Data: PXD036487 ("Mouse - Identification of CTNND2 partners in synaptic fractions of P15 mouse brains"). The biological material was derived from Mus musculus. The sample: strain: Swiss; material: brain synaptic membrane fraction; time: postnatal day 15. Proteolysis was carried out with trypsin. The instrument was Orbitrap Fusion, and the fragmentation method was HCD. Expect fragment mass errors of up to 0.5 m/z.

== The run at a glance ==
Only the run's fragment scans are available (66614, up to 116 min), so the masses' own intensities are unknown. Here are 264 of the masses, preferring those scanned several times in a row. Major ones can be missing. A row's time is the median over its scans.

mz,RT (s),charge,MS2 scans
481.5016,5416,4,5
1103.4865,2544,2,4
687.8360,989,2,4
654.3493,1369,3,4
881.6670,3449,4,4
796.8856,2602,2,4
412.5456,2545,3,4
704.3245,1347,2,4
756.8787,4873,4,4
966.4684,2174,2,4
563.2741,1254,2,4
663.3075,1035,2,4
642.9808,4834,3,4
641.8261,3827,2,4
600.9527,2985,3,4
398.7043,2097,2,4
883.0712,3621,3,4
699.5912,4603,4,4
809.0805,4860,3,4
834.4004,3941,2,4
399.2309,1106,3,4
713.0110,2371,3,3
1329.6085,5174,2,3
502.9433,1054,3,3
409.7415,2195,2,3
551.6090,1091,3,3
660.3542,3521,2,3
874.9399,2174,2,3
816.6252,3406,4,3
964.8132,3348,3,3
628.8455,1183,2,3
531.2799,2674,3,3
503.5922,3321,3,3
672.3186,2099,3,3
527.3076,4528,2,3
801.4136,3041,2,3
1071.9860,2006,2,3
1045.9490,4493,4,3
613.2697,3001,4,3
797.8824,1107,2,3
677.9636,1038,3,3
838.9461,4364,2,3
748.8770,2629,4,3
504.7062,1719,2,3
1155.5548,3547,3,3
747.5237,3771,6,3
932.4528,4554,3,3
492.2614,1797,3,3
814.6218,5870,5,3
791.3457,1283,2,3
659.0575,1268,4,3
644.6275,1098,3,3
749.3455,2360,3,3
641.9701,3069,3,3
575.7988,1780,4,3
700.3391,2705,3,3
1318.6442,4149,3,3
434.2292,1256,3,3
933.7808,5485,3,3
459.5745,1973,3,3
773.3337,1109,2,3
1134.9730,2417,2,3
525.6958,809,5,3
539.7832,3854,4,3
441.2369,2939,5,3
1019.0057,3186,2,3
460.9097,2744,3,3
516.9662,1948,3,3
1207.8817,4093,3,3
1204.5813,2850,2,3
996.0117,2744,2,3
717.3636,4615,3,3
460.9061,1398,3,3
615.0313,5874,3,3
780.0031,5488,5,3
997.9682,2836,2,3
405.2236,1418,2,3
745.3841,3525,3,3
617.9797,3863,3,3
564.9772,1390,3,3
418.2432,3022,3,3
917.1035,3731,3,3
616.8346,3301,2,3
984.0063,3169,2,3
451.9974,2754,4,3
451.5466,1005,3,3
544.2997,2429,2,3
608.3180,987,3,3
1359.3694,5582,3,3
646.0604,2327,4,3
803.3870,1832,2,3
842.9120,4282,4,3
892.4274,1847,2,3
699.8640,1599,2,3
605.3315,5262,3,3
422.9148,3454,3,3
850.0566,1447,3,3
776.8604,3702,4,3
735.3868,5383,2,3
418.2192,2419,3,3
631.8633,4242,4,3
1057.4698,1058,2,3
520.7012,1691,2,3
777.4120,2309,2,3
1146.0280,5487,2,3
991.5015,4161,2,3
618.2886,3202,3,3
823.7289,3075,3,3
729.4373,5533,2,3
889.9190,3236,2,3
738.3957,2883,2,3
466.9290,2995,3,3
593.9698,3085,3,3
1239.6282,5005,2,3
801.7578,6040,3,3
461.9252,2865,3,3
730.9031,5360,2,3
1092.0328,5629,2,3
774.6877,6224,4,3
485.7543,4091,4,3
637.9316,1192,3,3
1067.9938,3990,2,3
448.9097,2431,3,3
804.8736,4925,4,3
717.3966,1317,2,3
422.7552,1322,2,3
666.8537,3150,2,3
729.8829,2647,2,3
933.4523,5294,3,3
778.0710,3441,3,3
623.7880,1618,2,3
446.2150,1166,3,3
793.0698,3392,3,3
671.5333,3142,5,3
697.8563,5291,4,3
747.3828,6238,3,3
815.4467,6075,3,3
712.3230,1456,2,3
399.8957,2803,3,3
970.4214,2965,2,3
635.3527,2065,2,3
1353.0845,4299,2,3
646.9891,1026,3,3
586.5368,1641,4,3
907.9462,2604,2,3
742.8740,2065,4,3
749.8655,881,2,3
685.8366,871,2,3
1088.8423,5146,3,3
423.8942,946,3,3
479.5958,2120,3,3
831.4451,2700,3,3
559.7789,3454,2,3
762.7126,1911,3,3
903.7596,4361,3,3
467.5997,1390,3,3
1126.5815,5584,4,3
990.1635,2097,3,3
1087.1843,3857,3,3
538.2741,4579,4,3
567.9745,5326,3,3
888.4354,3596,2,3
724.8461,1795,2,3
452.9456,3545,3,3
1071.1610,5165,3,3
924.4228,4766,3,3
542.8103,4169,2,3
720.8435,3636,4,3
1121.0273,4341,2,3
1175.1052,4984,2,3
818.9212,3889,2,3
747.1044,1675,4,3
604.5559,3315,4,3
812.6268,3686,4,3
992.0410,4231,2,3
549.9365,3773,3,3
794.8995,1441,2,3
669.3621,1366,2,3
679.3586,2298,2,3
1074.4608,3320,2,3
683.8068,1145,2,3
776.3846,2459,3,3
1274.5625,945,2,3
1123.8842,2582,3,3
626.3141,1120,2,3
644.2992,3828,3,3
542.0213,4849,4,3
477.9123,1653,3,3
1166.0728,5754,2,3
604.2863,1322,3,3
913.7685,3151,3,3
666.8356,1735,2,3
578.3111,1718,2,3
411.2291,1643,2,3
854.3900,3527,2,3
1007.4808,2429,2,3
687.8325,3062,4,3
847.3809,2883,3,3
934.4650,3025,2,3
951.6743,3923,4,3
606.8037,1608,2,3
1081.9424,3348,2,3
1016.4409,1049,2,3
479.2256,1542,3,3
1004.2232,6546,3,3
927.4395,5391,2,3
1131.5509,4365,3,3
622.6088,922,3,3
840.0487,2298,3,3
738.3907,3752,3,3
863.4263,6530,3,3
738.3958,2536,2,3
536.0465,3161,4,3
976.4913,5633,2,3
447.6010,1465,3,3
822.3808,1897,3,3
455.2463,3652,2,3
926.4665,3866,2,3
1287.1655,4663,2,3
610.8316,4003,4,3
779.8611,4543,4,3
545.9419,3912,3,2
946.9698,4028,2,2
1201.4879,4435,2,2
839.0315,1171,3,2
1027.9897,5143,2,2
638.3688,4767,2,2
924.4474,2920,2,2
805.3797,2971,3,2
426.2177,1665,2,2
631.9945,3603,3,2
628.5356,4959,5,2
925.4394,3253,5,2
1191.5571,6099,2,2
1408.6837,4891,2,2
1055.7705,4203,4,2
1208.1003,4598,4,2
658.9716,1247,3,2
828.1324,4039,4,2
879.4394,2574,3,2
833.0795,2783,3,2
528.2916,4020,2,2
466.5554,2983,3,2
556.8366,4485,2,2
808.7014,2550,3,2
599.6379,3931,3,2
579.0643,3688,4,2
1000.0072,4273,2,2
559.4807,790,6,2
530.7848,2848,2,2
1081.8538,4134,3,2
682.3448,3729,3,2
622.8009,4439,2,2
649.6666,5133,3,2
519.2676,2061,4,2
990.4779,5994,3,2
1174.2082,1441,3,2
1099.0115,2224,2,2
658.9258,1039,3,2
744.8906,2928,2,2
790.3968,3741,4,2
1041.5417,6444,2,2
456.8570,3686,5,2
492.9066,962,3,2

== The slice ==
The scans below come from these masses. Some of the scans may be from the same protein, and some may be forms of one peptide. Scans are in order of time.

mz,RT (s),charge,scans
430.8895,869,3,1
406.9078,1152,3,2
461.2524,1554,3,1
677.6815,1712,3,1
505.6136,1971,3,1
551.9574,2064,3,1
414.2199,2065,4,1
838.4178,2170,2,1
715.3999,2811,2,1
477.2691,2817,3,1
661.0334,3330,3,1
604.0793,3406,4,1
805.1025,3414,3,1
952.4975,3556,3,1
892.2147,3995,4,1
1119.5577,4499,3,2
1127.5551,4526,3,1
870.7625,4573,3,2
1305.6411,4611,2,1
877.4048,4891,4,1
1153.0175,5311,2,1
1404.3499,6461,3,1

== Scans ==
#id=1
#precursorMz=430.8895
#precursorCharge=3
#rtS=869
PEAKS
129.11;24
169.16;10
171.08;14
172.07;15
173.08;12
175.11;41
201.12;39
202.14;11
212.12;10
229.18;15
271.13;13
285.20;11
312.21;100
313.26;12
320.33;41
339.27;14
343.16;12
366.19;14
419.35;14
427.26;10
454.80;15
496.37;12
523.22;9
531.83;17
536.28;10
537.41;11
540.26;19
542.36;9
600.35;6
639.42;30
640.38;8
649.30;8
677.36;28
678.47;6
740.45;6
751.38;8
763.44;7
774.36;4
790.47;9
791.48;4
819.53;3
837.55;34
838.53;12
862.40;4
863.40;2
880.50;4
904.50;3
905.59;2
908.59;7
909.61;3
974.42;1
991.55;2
Suggested sequence: VEASNLHLDHR
Match confidence: confident, 99%
Lower-ranked matches: none found
Protein: Cadherin-12 (Cdh12, Q5RJH3)
Fragment annotation: y(2) 312.21 | y(1) 175.11 | a(2) 201.12 | y(5) 677.36 | y(4) 540.26 | y(9)++ 531.83 | b(2) 229.18 | y(5)++ 339.27 | y(8)++ 496.37 | y(3) 427.26 | y(6) 790.47 | b(7) 751.38 | y(5) isotope 678.47 | y(6) isotope 791.48 | y(7) 904.50 | y(8) 991.55

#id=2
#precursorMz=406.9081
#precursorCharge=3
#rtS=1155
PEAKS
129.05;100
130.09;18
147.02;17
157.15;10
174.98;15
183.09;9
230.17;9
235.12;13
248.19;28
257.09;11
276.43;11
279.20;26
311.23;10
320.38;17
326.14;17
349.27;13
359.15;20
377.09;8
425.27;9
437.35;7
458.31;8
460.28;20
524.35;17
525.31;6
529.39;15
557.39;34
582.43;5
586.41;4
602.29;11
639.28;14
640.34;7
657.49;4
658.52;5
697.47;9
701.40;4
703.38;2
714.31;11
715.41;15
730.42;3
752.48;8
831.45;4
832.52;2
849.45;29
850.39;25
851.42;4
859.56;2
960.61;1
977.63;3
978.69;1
Suggested sequence: LKKPLDFETK
Match confidence: confident, 99%
Lower-ranked matches: none found
Protein: Cadherin-12 (Cdh12, Q5RJH3)
Fragment annotation: y(1)-H2O 129.05 | y(7) 849.45 | y(2) 248.19 | y(3)-H2O 359.15 | y(1) 147.02 | y(5)++ 320.38 | y(4) 524.35 | y(5) 639.28 | y(5)-H2O++ 311.23 | y(7)++ 425.27 | y(2)-H2O 230.17 | y(3) or y(6)++ 377.09 | y(6) 752.48 | y(5) isotope 640.34 | y(4) isotope 525.31 | y(7)-H2O 831.45 | y(8) 977.63 | y(7)-H2O isotope 832.52 | y(8) isotope 978.69

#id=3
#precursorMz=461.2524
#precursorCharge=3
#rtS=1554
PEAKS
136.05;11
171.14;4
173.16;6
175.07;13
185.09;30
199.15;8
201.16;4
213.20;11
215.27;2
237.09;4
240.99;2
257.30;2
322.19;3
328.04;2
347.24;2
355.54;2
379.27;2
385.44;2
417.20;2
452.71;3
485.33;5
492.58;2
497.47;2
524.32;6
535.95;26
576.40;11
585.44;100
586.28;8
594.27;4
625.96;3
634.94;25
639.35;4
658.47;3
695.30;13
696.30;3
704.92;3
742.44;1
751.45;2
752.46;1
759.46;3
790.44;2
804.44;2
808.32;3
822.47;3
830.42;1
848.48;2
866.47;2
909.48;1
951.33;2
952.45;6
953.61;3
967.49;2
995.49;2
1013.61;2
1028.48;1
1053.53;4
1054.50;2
Suggested sequence: LVVTSSRDTTFR
Match confidence: confident, 99%
Lower-ranked matches: none found
Protein: WD repeat-containing protein 37 (Wdr37, Q8CBE3)
Fragment annotation: y(10)++ 585.44 | a(2) 185.09 | y(9)++ 535.95 | y(11)++ 634.94 | y(1) 175.07 | b(2) 213.20 | y(10)-H2O++ 576.40 | y(4) 524.32 | y(8)-NH3 952.45 | y(8)++ 485.33 | y(9)-NH3 1053.53 | y(5) 639.35 | y(11)-H2O++ 625.96 | y(8)-NH3 isotope 953.61 | y(2) 322.19 | y(9)-NH3 isotope 1054.50

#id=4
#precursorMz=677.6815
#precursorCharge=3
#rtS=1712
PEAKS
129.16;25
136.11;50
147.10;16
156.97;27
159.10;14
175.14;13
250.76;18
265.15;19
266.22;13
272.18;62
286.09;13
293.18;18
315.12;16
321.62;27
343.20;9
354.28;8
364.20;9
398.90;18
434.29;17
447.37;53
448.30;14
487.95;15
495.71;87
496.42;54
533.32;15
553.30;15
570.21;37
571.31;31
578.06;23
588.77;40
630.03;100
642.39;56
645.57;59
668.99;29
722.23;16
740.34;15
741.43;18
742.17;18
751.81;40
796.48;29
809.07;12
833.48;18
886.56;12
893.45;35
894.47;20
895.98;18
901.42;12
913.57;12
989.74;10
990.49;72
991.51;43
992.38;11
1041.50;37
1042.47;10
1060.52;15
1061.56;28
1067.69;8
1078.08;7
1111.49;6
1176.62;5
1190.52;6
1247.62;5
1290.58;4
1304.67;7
Suggested sequence: HAPPPAAVN(deam)GQPPPEPSAPAK
Match confidence: leaning, 65%
Lower-ranked matches: HAPPPAAVNGQ(deam)PPPEPSAPAK - doubtful, 30%
The fragments leave the site open.
Protein: La-related protein 1 (Larp1, Q6ZQ58)
Fragment annotation (best match): y(10)++ 495.71 | y(10) 990.49 | y(13)++ 645.57 | b(7) 642.39 | y(9)++ 447.37 | y(10) isotope 991.51 | y(12)++ 588.77 | b(11) 1041.50 | y(6) or b(12)++ 570.21 | y(9) 893.45 | y(8) 796.48 | b(7)++ 321.62 | y(1)-H2O 129.16 | y(9) isotope 894.47 | b(8) 741.43 | y(8)++ 398.90 | b(5)++ 250.76 | y(3) 315.12 | y(1) 147.10 | b(6)-H2O or y(6)-NH3 553.30 | b(6)++ or y(6)++ 286.09 | b(10) 913.57 | b(11) isotope 1042.47 | a(14) 1304.67 | y(13) 1290.58

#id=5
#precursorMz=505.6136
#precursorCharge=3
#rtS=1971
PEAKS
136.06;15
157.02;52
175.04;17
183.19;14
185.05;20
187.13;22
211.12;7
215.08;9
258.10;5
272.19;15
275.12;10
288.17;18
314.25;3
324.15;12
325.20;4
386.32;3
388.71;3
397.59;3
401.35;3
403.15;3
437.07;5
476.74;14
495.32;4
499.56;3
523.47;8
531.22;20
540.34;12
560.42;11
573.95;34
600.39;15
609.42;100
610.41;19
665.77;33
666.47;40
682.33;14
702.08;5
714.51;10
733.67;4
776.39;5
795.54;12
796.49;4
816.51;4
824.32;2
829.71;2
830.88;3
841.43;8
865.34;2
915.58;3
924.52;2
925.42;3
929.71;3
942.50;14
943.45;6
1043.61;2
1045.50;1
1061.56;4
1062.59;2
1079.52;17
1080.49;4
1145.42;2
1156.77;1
Suggested sequence: SPIATIRTDSAINR
Match confidence: confident, 99%
Lower-ranked matches: none found
Protein: WD repeat-containing protein 37 (Wdr37, Q8CBE3)
Fragment annotation: y(11)++ 609.42 | a(2) 157.02 | y(10)++ 573.95 | y(12)++ 665.77 | b(2) 185.05 | y(1) 175.04 | y(11)-H2O++ 600.39 | y(2)-NH3 272.19 | y(13)+++ 476.74 | y(5) 560.42 | y(13)++ 714.51 | y(9)++ 523.47 | y(7) 776.39 | y(7)++ 388.71 | y(9) 1045.50

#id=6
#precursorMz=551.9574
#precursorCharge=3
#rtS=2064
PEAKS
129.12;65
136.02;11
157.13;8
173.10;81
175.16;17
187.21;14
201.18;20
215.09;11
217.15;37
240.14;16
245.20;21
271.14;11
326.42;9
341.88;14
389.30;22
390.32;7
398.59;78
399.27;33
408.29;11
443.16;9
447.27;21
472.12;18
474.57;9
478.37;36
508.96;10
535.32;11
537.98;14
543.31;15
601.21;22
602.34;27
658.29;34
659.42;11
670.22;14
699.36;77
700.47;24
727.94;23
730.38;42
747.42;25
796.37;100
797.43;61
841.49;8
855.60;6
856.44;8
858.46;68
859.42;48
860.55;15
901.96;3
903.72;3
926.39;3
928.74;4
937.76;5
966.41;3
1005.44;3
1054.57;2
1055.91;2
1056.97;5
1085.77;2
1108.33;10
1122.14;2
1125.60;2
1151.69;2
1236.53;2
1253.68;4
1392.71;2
Suggested sequence: SLDREEKPFYTLR
Match confidence: confident, 99%
Lower-ranked matches: none found
Protein: Cadherin-12 (Cdh12, Q5RJH3)
Fragment annotation: y(6) 796.37 | a(2) 173.10 | y(6)++ 398.59 | y(5) 699.36 | b(7) 858.46 | y(6) isotope 797.43 | b(7) isotope 859.42 | b(6) 730.38 | b(8)++ 478.37 | y(5) isotope 700.47 | y(3) 389.30 | b(5) 601.21 | y(10)+++ 447.27 | b(2) 201.18 | y(1) 175.16 | y(10)++ 670.22 | imm. Y 136.02 | y(2)-NH3 271.14 | y(4)-NH3 535.32 | y(1)-H2O 157.13 | y(3) isotope 390.32

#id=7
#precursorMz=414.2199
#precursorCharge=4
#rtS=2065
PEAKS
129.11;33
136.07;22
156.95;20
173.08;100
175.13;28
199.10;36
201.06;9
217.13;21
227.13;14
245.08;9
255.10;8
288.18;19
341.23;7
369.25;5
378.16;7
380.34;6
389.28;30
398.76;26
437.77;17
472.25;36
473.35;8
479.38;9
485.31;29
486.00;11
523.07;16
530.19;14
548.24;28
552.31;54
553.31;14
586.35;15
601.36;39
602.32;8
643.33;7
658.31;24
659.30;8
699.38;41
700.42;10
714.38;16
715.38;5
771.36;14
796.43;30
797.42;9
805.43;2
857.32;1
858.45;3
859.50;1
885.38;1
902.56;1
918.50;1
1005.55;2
Same neutral mass as scan 6, at another charge and at about the same time. Recurring here: that scan's b(2), b(5), b(7), y(1), y(3), y(5), y(6) and y(6)++.
Suggested sequence: SLDREEKPFYTLR
Match confidence: confident, 99%
Lower-ranked matches: none found
Protein: Cadherin-12 (Cdh12, Q5RJH3)
Fragment annotation: a(2) 173.08 | y(4) 552.31 | y(5) 699.38 | b(5) 601.36 | b(4) 472.25 | y(3) 389.28 | y(6) 796.43 | y(11)+++ 485.31 | y(1) 175.13 | y(6)++ 398.76 | imm. Y 136.07 | y(2) 288.18 | y(12)+++ 523.07 | y(4) isotope 553.31 | y(5) isotope 700.42 | b(2) 201.06 | y(6) isotope 797.42 | b(4) isotope 473.35 | b(5) isotope 602.32 | b(7) 858.45 | b(7) isotope 859.50

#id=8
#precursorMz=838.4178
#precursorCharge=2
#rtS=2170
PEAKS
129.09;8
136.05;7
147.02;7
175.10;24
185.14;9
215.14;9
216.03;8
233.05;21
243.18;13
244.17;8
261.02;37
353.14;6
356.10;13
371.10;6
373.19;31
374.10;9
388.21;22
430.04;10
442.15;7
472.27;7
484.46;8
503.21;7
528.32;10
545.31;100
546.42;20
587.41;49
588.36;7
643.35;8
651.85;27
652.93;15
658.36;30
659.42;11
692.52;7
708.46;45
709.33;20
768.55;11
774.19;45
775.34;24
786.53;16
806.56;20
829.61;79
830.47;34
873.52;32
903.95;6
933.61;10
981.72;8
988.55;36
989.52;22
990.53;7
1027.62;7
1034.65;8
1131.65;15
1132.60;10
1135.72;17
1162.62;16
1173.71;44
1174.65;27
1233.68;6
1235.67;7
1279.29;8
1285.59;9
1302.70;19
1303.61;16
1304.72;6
Suggested sequence: EMLEGQDSKLPSSVR
Match confidence: confident, 99%
Lower-ranked matches: none found
Protein: WD repeat-containing protein 37 (Wdr37, Q8CBE3)
Fragment annotation: y(5) 545.31 | parent-H2O++ 829.61 | y(11)++ 587.41 | y(13)++ 708.46 | y(14)++ 774.19 | y(11) 1173.71 | b(2) 261.02 | y(9) 988.55 | y(8) 873.52 | y(6) 658.36 | y(12)++ 651.85 | y(11) isotope 1174.65 | y(1) 175.10 | y(9) isotope 989.52 | a(2) 233.05 | y(5) isotope 546.42 | y(12) 1302.70 | y(12) isotope 1303.61 | y(7) 786.53 | b(10) 1131.65 | b(3)-H2O 356.10 | b(2)-H2O 243.18 | y(7)-H2O 768.55 | y(6) isotope 659.42 | b(10) isotope 1132.60 | y(5)-NH3 528.32 | y(12)-NH3 1285.59 | b(4) 503.21

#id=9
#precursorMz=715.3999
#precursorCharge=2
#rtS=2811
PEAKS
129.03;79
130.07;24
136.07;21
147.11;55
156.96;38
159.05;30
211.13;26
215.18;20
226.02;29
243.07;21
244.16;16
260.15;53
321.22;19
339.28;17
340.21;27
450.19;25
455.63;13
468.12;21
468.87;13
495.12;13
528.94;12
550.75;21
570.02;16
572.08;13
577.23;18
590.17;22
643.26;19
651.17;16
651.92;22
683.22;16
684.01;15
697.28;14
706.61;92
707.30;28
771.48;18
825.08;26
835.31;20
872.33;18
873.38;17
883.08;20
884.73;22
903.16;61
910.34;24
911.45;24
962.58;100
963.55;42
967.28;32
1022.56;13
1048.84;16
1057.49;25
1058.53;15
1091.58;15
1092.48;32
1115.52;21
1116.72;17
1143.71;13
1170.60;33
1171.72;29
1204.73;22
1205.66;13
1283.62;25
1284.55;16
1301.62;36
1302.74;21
Suggested sequence: KPLEPESEFIIK
Match confidence: confident, 99%
Lower-ranked matches: none found
Protein: Cadherin-12 (Cdh12, Q5RJH3)
Fragment annotation: y(8) 962.58 | parent-H2O++ 706.61 | y(1)-H2O 129.03 | y(1) 147.11 | y(2) 260.15 | y(8) isotope 963.55 | y(11) 1301.62 | b(10) 1170.60 | b(10) isotope 1171.72 | b(2) 226.02 | b(11) 1283.62 | b(4)-H2O 450.19 | b(9) 1057.49 | b(8) 910.34 | y(10) 1204.73 | b(4) 468.12 | y(11) isotope 1302.74 | b(3)-H2O 321.22 | b(3) 339.28 | b(11) isotope 1284.55 | y(9) 1091.58 | b(9) isotope 1058.53 | y(10) isotope 1205.66

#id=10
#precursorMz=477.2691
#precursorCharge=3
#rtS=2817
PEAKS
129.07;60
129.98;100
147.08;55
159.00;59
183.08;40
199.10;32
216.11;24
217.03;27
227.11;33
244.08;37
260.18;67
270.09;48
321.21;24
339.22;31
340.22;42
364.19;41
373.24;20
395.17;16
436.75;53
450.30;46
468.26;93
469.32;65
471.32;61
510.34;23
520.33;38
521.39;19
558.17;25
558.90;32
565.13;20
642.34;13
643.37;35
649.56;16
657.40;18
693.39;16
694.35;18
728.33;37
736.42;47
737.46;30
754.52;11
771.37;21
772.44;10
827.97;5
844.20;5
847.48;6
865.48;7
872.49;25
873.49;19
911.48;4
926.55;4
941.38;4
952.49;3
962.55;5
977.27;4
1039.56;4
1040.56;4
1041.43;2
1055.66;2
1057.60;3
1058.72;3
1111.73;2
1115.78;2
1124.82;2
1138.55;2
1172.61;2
The same neutral mass as scan 9, in a different charge state and at about the same time. Recurring here: scan 9's b(3), b(4), b(9), y(1), y(2) and y(8).
Suggested sequence: KPLEPESEFIIK
Match confidence: confident, 99%
Lower-ranked matches: none found
Protein: Cadherin-12 (Cdh12, Q5RJH3)
Fragment annotation: b(4) 468.26 | y(2) 260.18 | parent-H2O+++ 471.32 | y(1)-H2O 129.07 | y(1) 147.08 | y(6) 736.42 | b(4)-H2O 450.30 | y(4) 520.33 | b(3) 339.22 | y(6) isotope 737.46 | b(3)-H2O 321.21 | y(3) 373.24 | b(6) 694.35 | y(5) 649.56 | b(11)++ or y(11)-H2O++ 642.34 | y(7) 865.48 | y(7)-H2O 847.48 | y(8) 962.55 | b(9)-H2O 1039.56 | b(9)-H2O isotope 1040.56 | b(9) 1057.60

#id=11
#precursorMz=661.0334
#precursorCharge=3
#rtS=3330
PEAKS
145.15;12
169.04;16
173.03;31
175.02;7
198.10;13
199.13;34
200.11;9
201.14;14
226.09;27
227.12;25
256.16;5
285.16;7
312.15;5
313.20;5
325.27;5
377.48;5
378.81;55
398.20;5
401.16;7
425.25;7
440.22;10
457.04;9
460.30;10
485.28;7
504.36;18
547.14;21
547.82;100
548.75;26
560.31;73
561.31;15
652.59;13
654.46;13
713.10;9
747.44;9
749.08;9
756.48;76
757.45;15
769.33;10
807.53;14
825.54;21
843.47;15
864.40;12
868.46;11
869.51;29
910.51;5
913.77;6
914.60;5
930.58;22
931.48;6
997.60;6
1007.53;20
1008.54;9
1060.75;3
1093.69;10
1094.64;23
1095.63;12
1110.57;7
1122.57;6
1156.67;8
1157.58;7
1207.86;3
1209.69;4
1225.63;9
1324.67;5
Suggested sequence: SIFHLKVPESSPVGSAIGR
Match confidence: confident, 99%
Lower-ranked matches: none found
Protein: Cadherin-12 (Cdh12, Q5RJH3)
Fragment annotation: y(8) 756.48 | y(6) 560.31 | y(8)++ 378.81 | a(2) or y(3)++ 173.03 | y(10) 930.58 | b(7) 825.54 | y(6) isotope 561.31 | y(8) isotope 757.45 | y(9) 843.47 | b(7)-H2O 807.53 | b(2) 201.14 | y(15)++ 749.08 | b(11) 1225.63 | y(12) 1156.67 | y(1) 175.02 | y(12) isotope 1157.58 | y(10) isotope 931.48 | y(4)-H2O 398.20

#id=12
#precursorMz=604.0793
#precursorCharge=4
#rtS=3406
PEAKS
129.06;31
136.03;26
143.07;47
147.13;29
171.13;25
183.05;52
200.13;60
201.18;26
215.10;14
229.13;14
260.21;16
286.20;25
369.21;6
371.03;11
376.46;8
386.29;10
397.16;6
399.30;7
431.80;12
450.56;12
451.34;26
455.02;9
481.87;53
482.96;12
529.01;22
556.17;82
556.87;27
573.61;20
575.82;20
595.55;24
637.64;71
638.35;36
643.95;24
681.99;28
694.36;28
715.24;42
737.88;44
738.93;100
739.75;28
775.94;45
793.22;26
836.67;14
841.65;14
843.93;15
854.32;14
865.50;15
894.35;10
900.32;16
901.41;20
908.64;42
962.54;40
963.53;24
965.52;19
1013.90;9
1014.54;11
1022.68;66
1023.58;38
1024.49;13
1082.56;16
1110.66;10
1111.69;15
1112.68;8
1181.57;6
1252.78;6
Relative to scan 10, this peptide measures about 983.50 Da heavier. Shared peaks include that scan's y(1), y(2), y(7) and y(8).
Suggested sequence: AQAVDIETRKPLEPESEFIIK
Match confidence: confident, 99%
Lower-ranked matches: none found
Protein: Cadherin-12 (Cdh12, Q5RJH3)
Fragment annotation: y(19)+++ 738.93 | y(17)++ 1022.68 | b(2) 200.13 | y(8)++ 481.87 | b(2)-NH3 183.05 | y(15)++ 908.64 | y(18)+++ or y(12)++ 715.24 | y(8) 962.54 | y(1)-H2O 129.06 | y(1) 147.13 | b(10)++ 556.87 | y(16)+++ 643.95 | y(8) isotope 963.53 | y(16)++ 965.52 | y(2) 260.21 | y(14)++ 843.93 | y(7) 865.50 | y(6)++ 369.21

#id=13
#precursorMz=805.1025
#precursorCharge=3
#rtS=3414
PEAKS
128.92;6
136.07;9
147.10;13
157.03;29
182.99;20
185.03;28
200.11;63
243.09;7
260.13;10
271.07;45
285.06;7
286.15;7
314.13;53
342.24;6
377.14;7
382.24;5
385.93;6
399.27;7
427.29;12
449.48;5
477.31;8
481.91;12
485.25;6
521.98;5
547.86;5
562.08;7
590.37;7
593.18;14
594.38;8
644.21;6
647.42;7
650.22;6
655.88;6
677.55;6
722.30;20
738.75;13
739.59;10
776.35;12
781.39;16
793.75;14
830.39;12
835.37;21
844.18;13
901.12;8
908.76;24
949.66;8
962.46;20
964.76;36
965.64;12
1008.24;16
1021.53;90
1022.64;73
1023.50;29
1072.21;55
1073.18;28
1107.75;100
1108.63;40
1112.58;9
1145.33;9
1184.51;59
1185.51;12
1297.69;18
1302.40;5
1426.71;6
Same neutral mass as scan 12, in a different charge state and at about the same time. Recurring here: scan 12's b(2), y(1), y(2), y(8), y(8)++, y(14)++, y(15)++ and y(19)+++.
Suggested sequence: AQAVDIETRKPLEPESEFIIK
Match confidence: confident, 99%
Lower-ranked matches: none found
Protein: Cadherin-12 (Cdh12, Q5RJH3)
Fragment annotation: y(19)++ 1107.75 | b(2) 200.11 | y(18)++ 1072.21 | b(3) 271.07 | y(16)++ 964.76 | y(15)++ 908.76 | y(14)-NH3++ or y(14)-H2O++ 835.37 | b(2)-NH3 182.99 | y(8) 962.46 | y(20)+++ 781.39 | y(13)++ 793.75 | y(19)+++ 738.75 | y(1) 147.10 | y(14)++ 844.18 | b(15)-H2O++ 830.39 | y(8)++ 481.91 | y(2) 260.13 | b(3)++ 136.07 | b(10) 1112.58 | y(12)+++ 477.31 | y(1)-H2O 128.92 | a(4) 342.24 | b(5) 485.25 | b(10)-H2O++ 547.86

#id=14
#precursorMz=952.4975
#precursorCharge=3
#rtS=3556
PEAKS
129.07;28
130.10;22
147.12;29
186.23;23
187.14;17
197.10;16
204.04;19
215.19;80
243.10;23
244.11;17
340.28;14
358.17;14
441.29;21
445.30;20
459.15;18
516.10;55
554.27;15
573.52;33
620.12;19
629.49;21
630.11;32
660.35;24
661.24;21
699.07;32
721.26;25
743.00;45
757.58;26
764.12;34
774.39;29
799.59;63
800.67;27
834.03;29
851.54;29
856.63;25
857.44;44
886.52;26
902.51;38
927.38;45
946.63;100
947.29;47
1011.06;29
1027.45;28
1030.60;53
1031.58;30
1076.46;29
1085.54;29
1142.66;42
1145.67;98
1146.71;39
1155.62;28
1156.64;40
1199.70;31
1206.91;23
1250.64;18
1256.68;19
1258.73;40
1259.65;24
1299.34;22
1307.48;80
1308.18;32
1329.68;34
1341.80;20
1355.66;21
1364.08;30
Suggested sequence: EIDTLNERLAGEGQAIDGAELSKGQLK
Match confidence: confident, 99%
Lower-ranked matches: none found
Protein: WD repeat-containing protein 37 (Wdr37, Q8CBE3)
Fragment annotation: parent-H2O+++ 946.63 | y(11) 1145.67 | y(25)++ 1307.48 | a(2) 215.19 | b(15)++ 799.59 | y(10)++ 516.10 | y(10) 1030.60 | y(22)++ 1142.66 | y(12) 1258.73 | y(11) isotope 1146.71 | y(8) 902.51 | b(14)++ 764.12 | y(13) 1329.68 | y(5) or y(11)++ 573.52 | y(12)++ 630.11 | y(26)++ 1364.08 | y(10) isotope 1031.58 | y(21)++ 1085.54 | y(1) 147.12 | b(10) 1155.62 | y(1)-H2O 129.07 | y(18)++ 886.52 | y(6) 660.35 | y(12) isotope 1259.65 | b(2) 243.10 | b(4)-H2O 441.29 | b(26)++ 1355.66 | b(12) 1341.80 | y(4) 445.30 | b(4) 459.15 | b(5)-H2O 554.27 | b(3) 358.17

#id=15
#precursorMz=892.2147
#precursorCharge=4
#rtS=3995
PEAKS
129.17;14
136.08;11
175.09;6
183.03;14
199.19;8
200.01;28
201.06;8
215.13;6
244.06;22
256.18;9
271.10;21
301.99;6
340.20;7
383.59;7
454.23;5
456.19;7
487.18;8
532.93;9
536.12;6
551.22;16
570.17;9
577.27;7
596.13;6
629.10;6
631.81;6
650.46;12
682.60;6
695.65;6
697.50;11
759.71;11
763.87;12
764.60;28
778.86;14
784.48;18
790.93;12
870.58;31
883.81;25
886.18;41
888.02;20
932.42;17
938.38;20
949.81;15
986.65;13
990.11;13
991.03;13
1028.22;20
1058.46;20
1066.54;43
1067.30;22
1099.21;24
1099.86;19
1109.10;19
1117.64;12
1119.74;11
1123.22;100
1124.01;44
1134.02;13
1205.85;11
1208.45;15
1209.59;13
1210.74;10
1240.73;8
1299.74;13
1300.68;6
Compared with scan 12, this peptide measures about 1152.54 Da heavier. Shared peaks include scan 12's b(2). Moved by the same mass, divided by the ion's charge: scan 12's y(1) to 1299.74 (y(11) here), y(8)++ to 1058.46 (y(18)++ here).
Suggested sequence: AQAVDIETRKPLEPESEFIIKVQDINDNEPK
Match confidence: fairly confident, 90%
Lower-ranked matches: none found
Protein: Cadherin-12 (Cdh12, Q5RJH3)
Fragment annotation: y(27)+++ 1066.54 | b(2) 200.01 | y(28)+++ 1099.21 | y(2) 244.06 | b(3) 271.10 | parent-H2O++++ 888.02 | b(17)-H2O++ 938.38 | y(18)++ 1058.46 | b(2)-NH3 183.03 | y(25)+++ 990.11 | y(11) 1299.74 | b(20)++ 1134.02 | y(11)++ 650.46 | a(6) 570.17 | y(4) 487.18 | y(11) isotope 1300.68

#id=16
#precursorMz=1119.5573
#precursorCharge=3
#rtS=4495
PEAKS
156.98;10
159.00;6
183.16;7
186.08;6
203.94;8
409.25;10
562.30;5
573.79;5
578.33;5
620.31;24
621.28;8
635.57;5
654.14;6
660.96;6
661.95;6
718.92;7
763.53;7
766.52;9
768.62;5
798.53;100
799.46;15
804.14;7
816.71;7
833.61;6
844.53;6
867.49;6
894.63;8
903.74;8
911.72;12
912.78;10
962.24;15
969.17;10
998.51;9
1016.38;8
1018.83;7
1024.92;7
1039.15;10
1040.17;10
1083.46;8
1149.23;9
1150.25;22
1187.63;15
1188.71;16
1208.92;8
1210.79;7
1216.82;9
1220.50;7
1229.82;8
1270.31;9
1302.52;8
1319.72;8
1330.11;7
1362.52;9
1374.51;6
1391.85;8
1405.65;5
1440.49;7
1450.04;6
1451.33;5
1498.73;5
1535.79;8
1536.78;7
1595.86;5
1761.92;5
Suggested sequence: VNMISREQFDTLTPEPPVDPNQEVPPGPPR
Match confidence: fairly confident, 90%
Lower-ranked matches: none found
Protein: La-related protein 1 (Larp1, Q6ZQ58)
Fragment annotation: y(15)++ 798.53 | y(6) 620.31 | y(11) 1187.63 | y(18)++ 962.24 | y(17)++ 911.72 | y(1)-H2O 156.98 | y(4)-NH3 409.25 | y(6) isotope 621.28 | b(23)++ or y(24)-H2O++ 1319.72 | y(12) 1302.52 | b(13) 1535.79 | b(13) isotope 1536.78 | b(10) 1220.50 | a(2) 186.08 | b(13)++ 768.62 | b(15) 1761.92 | y(14) 1498.73 | y(15) 1595.86

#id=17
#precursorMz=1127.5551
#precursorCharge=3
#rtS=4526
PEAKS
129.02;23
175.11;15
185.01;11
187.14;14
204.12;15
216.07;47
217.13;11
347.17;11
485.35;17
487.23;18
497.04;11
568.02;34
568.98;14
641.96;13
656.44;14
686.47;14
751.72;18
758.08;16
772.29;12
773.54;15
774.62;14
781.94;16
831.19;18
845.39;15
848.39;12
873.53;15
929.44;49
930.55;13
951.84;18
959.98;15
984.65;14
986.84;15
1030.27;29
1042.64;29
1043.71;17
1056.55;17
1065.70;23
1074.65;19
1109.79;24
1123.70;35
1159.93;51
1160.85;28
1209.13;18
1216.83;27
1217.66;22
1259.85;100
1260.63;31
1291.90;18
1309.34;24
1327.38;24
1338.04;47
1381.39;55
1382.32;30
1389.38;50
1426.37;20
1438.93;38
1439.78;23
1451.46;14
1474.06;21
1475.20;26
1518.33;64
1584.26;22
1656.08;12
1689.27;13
Suggested sequence: SQMSADSGVSLTSASQRTDQDSVIGVSPAVMIR
Match confidence: confident, 99%
Lower-ranked matches: none found
Protein: MAP kinase-activating death domain protein (Madd, Q80U28)
Fragment annotation: y(24)++ 1259.85 | y(27)++ 1381.39 | y(22)++ 1159.93 | y(9) 929.44 | b(2) 216.07 | y(26)++ 1338.04 | y(28)++ 1438.93 | y(11)-H2O 1123.70 | y(19)++ 1030.27 | y(10) 1042.64 | y(25)++ 1309.34 | y(20)++ 1065.70 | y(29)++ 1474.06 | b(5)-H2O 487.23 | y(10) isotope 1043.71 | y(18)++ 986.84 | y(1) 175.11 | y(7) or y(22)+++ 773.54 | b(9)-H2O 845.39 | y(6) 686.47 | y(9) isotope 930.55 | b(3) 347.17

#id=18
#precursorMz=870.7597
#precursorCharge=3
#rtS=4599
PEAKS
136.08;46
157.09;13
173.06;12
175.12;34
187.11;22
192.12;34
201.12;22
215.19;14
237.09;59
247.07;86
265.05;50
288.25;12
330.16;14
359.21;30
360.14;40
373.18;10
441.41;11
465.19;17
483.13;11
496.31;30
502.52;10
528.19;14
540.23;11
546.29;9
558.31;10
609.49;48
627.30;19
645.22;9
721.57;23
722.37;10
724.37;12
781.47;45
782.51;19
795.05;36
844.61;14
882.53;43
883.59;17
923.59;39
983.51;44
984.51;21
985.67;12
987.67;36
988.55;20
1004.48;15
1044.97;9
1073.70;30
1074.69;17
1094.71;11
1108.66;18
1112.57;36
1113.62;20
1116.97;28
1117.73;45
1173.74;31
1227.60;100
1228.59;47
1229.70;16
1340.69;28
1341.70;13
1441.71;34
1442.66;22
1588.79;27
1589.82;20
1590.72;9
Suggested sequence: YTLSGDGAGTVFTIDETTGDIHAIR
Match confidence: confident, 99%
Lower-ranked matches: none found
Protein: Cadherin-12 (Cdh12, Q5RJH3)
Fragment annotation: y(11) 1227.60 | b(2)-H2O 247.07 | a(2) 237.09 | b(2) 265.05 | y(5) 609.49 | y(11) isotope 1228.59 | imm. Y 136.08 | y(7) 781.47 | y(9) 983.51 | y(8) 882.53 | b(3)-H2O 360.14 | y(17)++ 923.59 | y(19)++ 987.67 | y(14)++ 795.05 | y(10) 1112.57 | y(13) 1441.71 | y(1) 175.12 | y(23)++ 1173.74 | y(3) 359.21 | y(21)++ 1073.70 | y(4) 496.31 | y(22)++ 1116.97 | y(12) 1340.69 | y(14) 1588.79 | y(13)++ 721.57 | y(13) isotope 1442.66 | y(9) isotope 984.51 | y(14) isotope 1589.82 | y(10) isotope 1113.62 | y(7) isotope 782.51 | b(4) 465.19 | y(8) isotope 883.59 | b(11)-H2O 1004.48 | y(15)++ 844.61 | y(12) isotope 1341.70 | y(1)-H2O 157.09 | y(6) 724.37 | y(2) 288.25 | y(20)++ 1044.97

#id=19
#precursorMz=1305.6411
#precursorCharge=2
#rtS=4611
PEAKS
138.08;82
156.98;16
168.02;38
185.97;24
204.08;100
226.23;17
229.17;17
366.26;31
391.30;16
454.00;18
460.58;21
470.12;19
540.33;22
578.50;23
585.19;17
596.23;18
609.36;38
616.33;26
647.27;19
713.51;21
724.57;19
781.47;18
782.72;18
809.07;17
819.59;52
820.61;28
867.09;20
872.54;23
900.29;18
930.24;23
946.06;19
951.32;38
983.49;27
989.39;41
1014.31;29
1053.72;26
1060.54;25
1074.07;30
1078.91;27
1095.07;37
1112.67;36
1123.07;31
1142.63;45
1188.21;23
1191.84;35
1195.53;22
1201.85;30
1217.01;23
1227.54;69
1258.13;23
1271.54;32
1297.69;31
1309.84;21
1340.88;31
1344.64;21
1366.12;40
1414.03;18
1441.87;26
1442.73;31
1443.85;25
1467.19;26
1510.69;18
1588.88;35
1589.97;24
Same neutral mass as scan 18, in a different charge state and at about the same time. The peaks in common include scan 18's y(6), y(7), y(9), y(10), y(11), y(12), y(13) and y(14).
Suggested sequence: YTLSGDGAGTVFTIDETTGDIHAIR
Match confidence: fairly confident, 90%
Lower-ranked matches: none found
Protein: Cadherin-12 (Cdh12, Q5RJH3)
Fragment annotation: y(11) 1227.54 | y(5) 609.36 | y(10) 1112.67 | y(14) 1588.88 | y(12) 1340.88 | y(9) 983.49 | y(13) 1441.87 | y(14) isotope 1589.97 | y(6) 724.57 | y(7) 781.47

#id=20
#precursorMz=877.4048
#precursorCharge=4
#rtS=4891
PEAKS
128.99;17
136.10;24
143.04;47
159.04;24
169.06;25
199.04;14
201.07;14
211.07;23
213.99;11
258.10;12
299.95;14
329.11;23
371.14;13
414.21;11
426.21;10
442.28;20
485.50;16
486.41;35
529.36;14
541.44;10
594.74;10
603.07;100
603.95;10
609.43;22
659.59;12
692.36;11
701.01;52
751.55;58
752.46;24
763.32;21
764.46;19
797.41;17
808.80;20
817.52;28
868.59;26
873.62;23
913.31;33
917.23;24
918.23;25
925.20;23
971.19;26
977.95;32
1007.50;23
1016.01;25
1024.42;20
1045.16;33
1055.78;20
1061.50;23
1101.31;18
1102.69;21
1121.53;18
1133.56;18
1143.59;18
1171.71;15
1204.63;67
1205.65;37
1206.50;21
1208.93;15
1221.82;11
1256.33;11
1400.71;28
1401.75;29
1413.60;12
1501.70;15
Suggested sequence: AAADLMTYCDAHACEDPLITPVPTSEN(deam)PFREK
Match confidence: tentative, 45%
Lower-ranked matches: AAADLMTYCDAHACEDPLITPVPTSENPFREK isolated at M+1 - doubtful, 25%
The extra dalton could be deamidation or an isotope peak.
Protein: Guanine nucleotide-binding protein G(I)/G(S)/G(O) subunit gamma-3 (Gng3, P63216), if the peptide is right
Fragment annotation (best match): b(2) 143.04 | y(16)++ 913.31 | y(12) 1401.75 | y(17)++ 971.19 | imm. Y 136.10 | y(8) 1007.50 | b(4) 329.11 | y(16)+++ 609.43 | b(5) 442.28 | y(2)-H2O 258.10 | b(3) 213.99 | y(3)-H2O or a(5) 414.21

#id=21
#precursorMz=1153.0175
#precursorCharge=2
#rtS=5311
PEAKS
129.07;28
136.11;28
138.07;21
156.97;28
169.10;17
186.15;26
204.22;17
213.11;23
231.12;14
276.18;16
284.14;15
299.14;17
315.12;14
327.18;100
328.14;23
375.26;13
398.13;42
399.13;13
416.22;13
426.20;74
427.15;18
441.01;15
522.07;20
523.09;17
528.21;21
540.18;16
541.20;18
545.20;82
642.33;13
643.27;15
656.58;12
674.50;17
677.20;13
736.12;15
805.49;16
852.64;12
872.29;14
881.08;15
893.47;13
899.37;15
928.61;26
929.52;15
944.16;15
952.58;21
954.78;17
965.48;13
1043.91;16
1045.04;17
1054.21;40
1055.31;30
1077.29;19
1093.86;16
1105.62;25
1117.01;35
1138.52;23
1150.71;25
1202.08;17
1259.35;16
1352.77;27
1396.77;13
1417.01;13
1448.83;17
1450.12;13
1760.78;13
Suggested sequence: FKVLADMFGEEESYNPDNVT
Match confidence: confident, 99%
Lower-ranked matches: none found
Protein: Cadherin-12 (Cdh12, Q5RJH3)
Fragment annotation: y(5) 545.20 | imm. Y 136.11 | b(10) 1138.52 | b(8) 952.58 | y(5)-NH3 528.21 | b(5)-H2O 541.20 | b(6) 674.50 | b(2) 276.18 | b(7) 805.49 | b(18)++ 1043.91 | b(15)++ 881.08 | y(3)-H2O 315.12 | b(3) 375.26 | y(6)-NH3 642.33 | b(12) 1396.77 | b(15) 1760.78

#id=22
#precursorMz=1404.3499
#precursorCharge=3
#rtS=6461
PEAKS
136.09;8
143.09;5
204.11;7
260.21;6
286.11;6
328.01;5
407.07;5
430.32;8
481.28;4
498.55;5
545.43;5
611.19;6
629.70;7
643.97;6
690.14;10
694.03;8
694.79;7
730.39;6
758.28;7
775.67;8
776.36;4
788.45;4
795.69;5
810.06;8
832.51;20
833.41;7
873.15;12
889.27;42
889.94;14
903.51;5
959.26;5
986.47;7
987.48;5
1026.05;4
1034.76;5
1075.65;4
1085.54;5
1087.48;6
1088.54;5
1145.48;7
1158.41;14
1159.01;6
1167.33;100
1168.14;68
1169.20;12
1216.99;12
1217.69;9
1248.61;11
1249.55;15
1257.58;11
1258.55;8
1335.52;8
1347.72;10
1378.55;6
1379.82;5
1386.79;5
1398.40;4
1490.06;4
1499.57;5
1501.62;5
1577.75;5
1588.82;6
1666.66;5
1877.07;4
Suggested sequence: AVDPDFGKNAEIEYNIVPGDGGNLFDIVTDEDTQEGIIK isolated at M+3
Match confidence: leaning, 75%
Lower-ranked matches: AVDPDFGKN(deam)AEIEYNIVPGDGGNLFDIVTDEDTQEGIIK isolated at M+2 - doubtful, 5%
The extra dalton could be deamidation or an isotope peak.
Protein: Cadherin-12 (Cdh12, Q5RJH3)
Fragment annotation (best match): y(22)++ 1167.33 | b(16)++ 889.27 | b(15)++ 832.51 | y(22)-H2O++ or y(22)-NH3++ 1158.41 | y(23)++ 1216.99 | y(11) 1248.61 | b(12) 1257.58 | y(12) 1347.72 | b(14)++ 775.67 | b(12) isotope 1258.55 | y(4) 430.32 | imm. Y 136.09 | b(13)++ 694.03 | b(3) 286.11 | y(2) 260.21 | y(38)+++ 1379.82 | b(13) 1386.79 | y(8) 903.51 | a(2) 143.09

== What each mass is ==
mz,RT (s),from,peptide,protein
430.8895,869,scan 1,VEASNLHLDHR,Cdh12
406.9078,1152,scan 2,LKKPLDFETK,Cdh12
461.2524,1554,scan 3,LVVTSSRDTTFR,Wdr37
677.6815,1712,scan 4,HAPPPAAVN(deam)GQPPPEPSAPAK (site uncertain),Larp1
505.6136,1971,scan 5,SPIATIRTDSAINR,Wdr37
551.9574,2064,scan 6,SLDREEKPFYTLR,Cdh12
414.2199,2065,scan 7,SLDREEKPFYTLR,Cdh12
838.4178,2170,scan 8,EMLEGQDSKLPSSVR,Wdr37
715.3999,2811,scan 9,KPLEPESEFIIK,Cdh12
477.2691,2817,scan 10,KPLEPESEFIIK,Cdh12
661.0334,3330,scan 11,SIFHLKVPESSPVGSAIGR,Cdh12
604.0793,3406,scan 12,AQAVDIETRKPLEPESEFIIK,Cdh12
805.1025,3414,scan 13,AQAVDIETRKPLEPESEFIIK,Cdh12
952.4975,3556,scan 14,EIDTLNERLAGEGQAIDGAELSKGQLK,Wdr37
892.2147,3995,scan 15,AQAVDIETRKPLEPESEFIIKVQDINDNEPK,Cdh12
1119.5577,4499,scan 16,VNMISREQFDTLTPEPPVDPNQEVPPGPPR,Larp1
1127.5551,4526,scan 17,SQMSADSGVSLTSASQRTDQDSVIGVSPAVMIR,Madd
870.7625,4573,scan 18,YTLSGDGAGTVFTIDETTGDIHAIR,Cdh12
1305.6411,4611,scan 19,YTLSGDGAGTVFTIDETTGDIHAIR,Cdh12
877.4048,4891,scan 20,AAADLMTYCDAHACEDPLITPVPTSEN(deam)PFREK (only a guess),"Gng3, if the peptide is right"
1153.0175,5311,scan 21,FKVLADMFGEEESYNPDNVT,Cdh12
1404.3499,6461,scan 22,AVDPDFGKNAEIEYNIVPGDGGNLFDIVTDEDTQEGIIK isolated at M+3 (uncertain),Cdh12

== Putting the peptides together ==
- Scans 1, 2, 6, 7, 9, 10, 11, 12, 13, 15, 18, 19, 21 and 22: 10 peptides of Cadherin-12 (Cdh12, Q5RJH3). These scans cover residues 91-159, 272-290, 293-341, 348-358 and 775-794 of its 794 residues.
- Scans 3, 5, 8 and 14: 4 peptides of WD repeat-containing protein 37 (Wdr37, Q8CBE3). These scans cover residues 41-55, 82-108, 339-350 and 402-415 of its 496 residues.
- Scans 4 and 16: 2 peptides of La-related protein 1 (Larp1, Q6ZQ58). These scans cover residues 105-125 and 689-718 of its 1072 residues.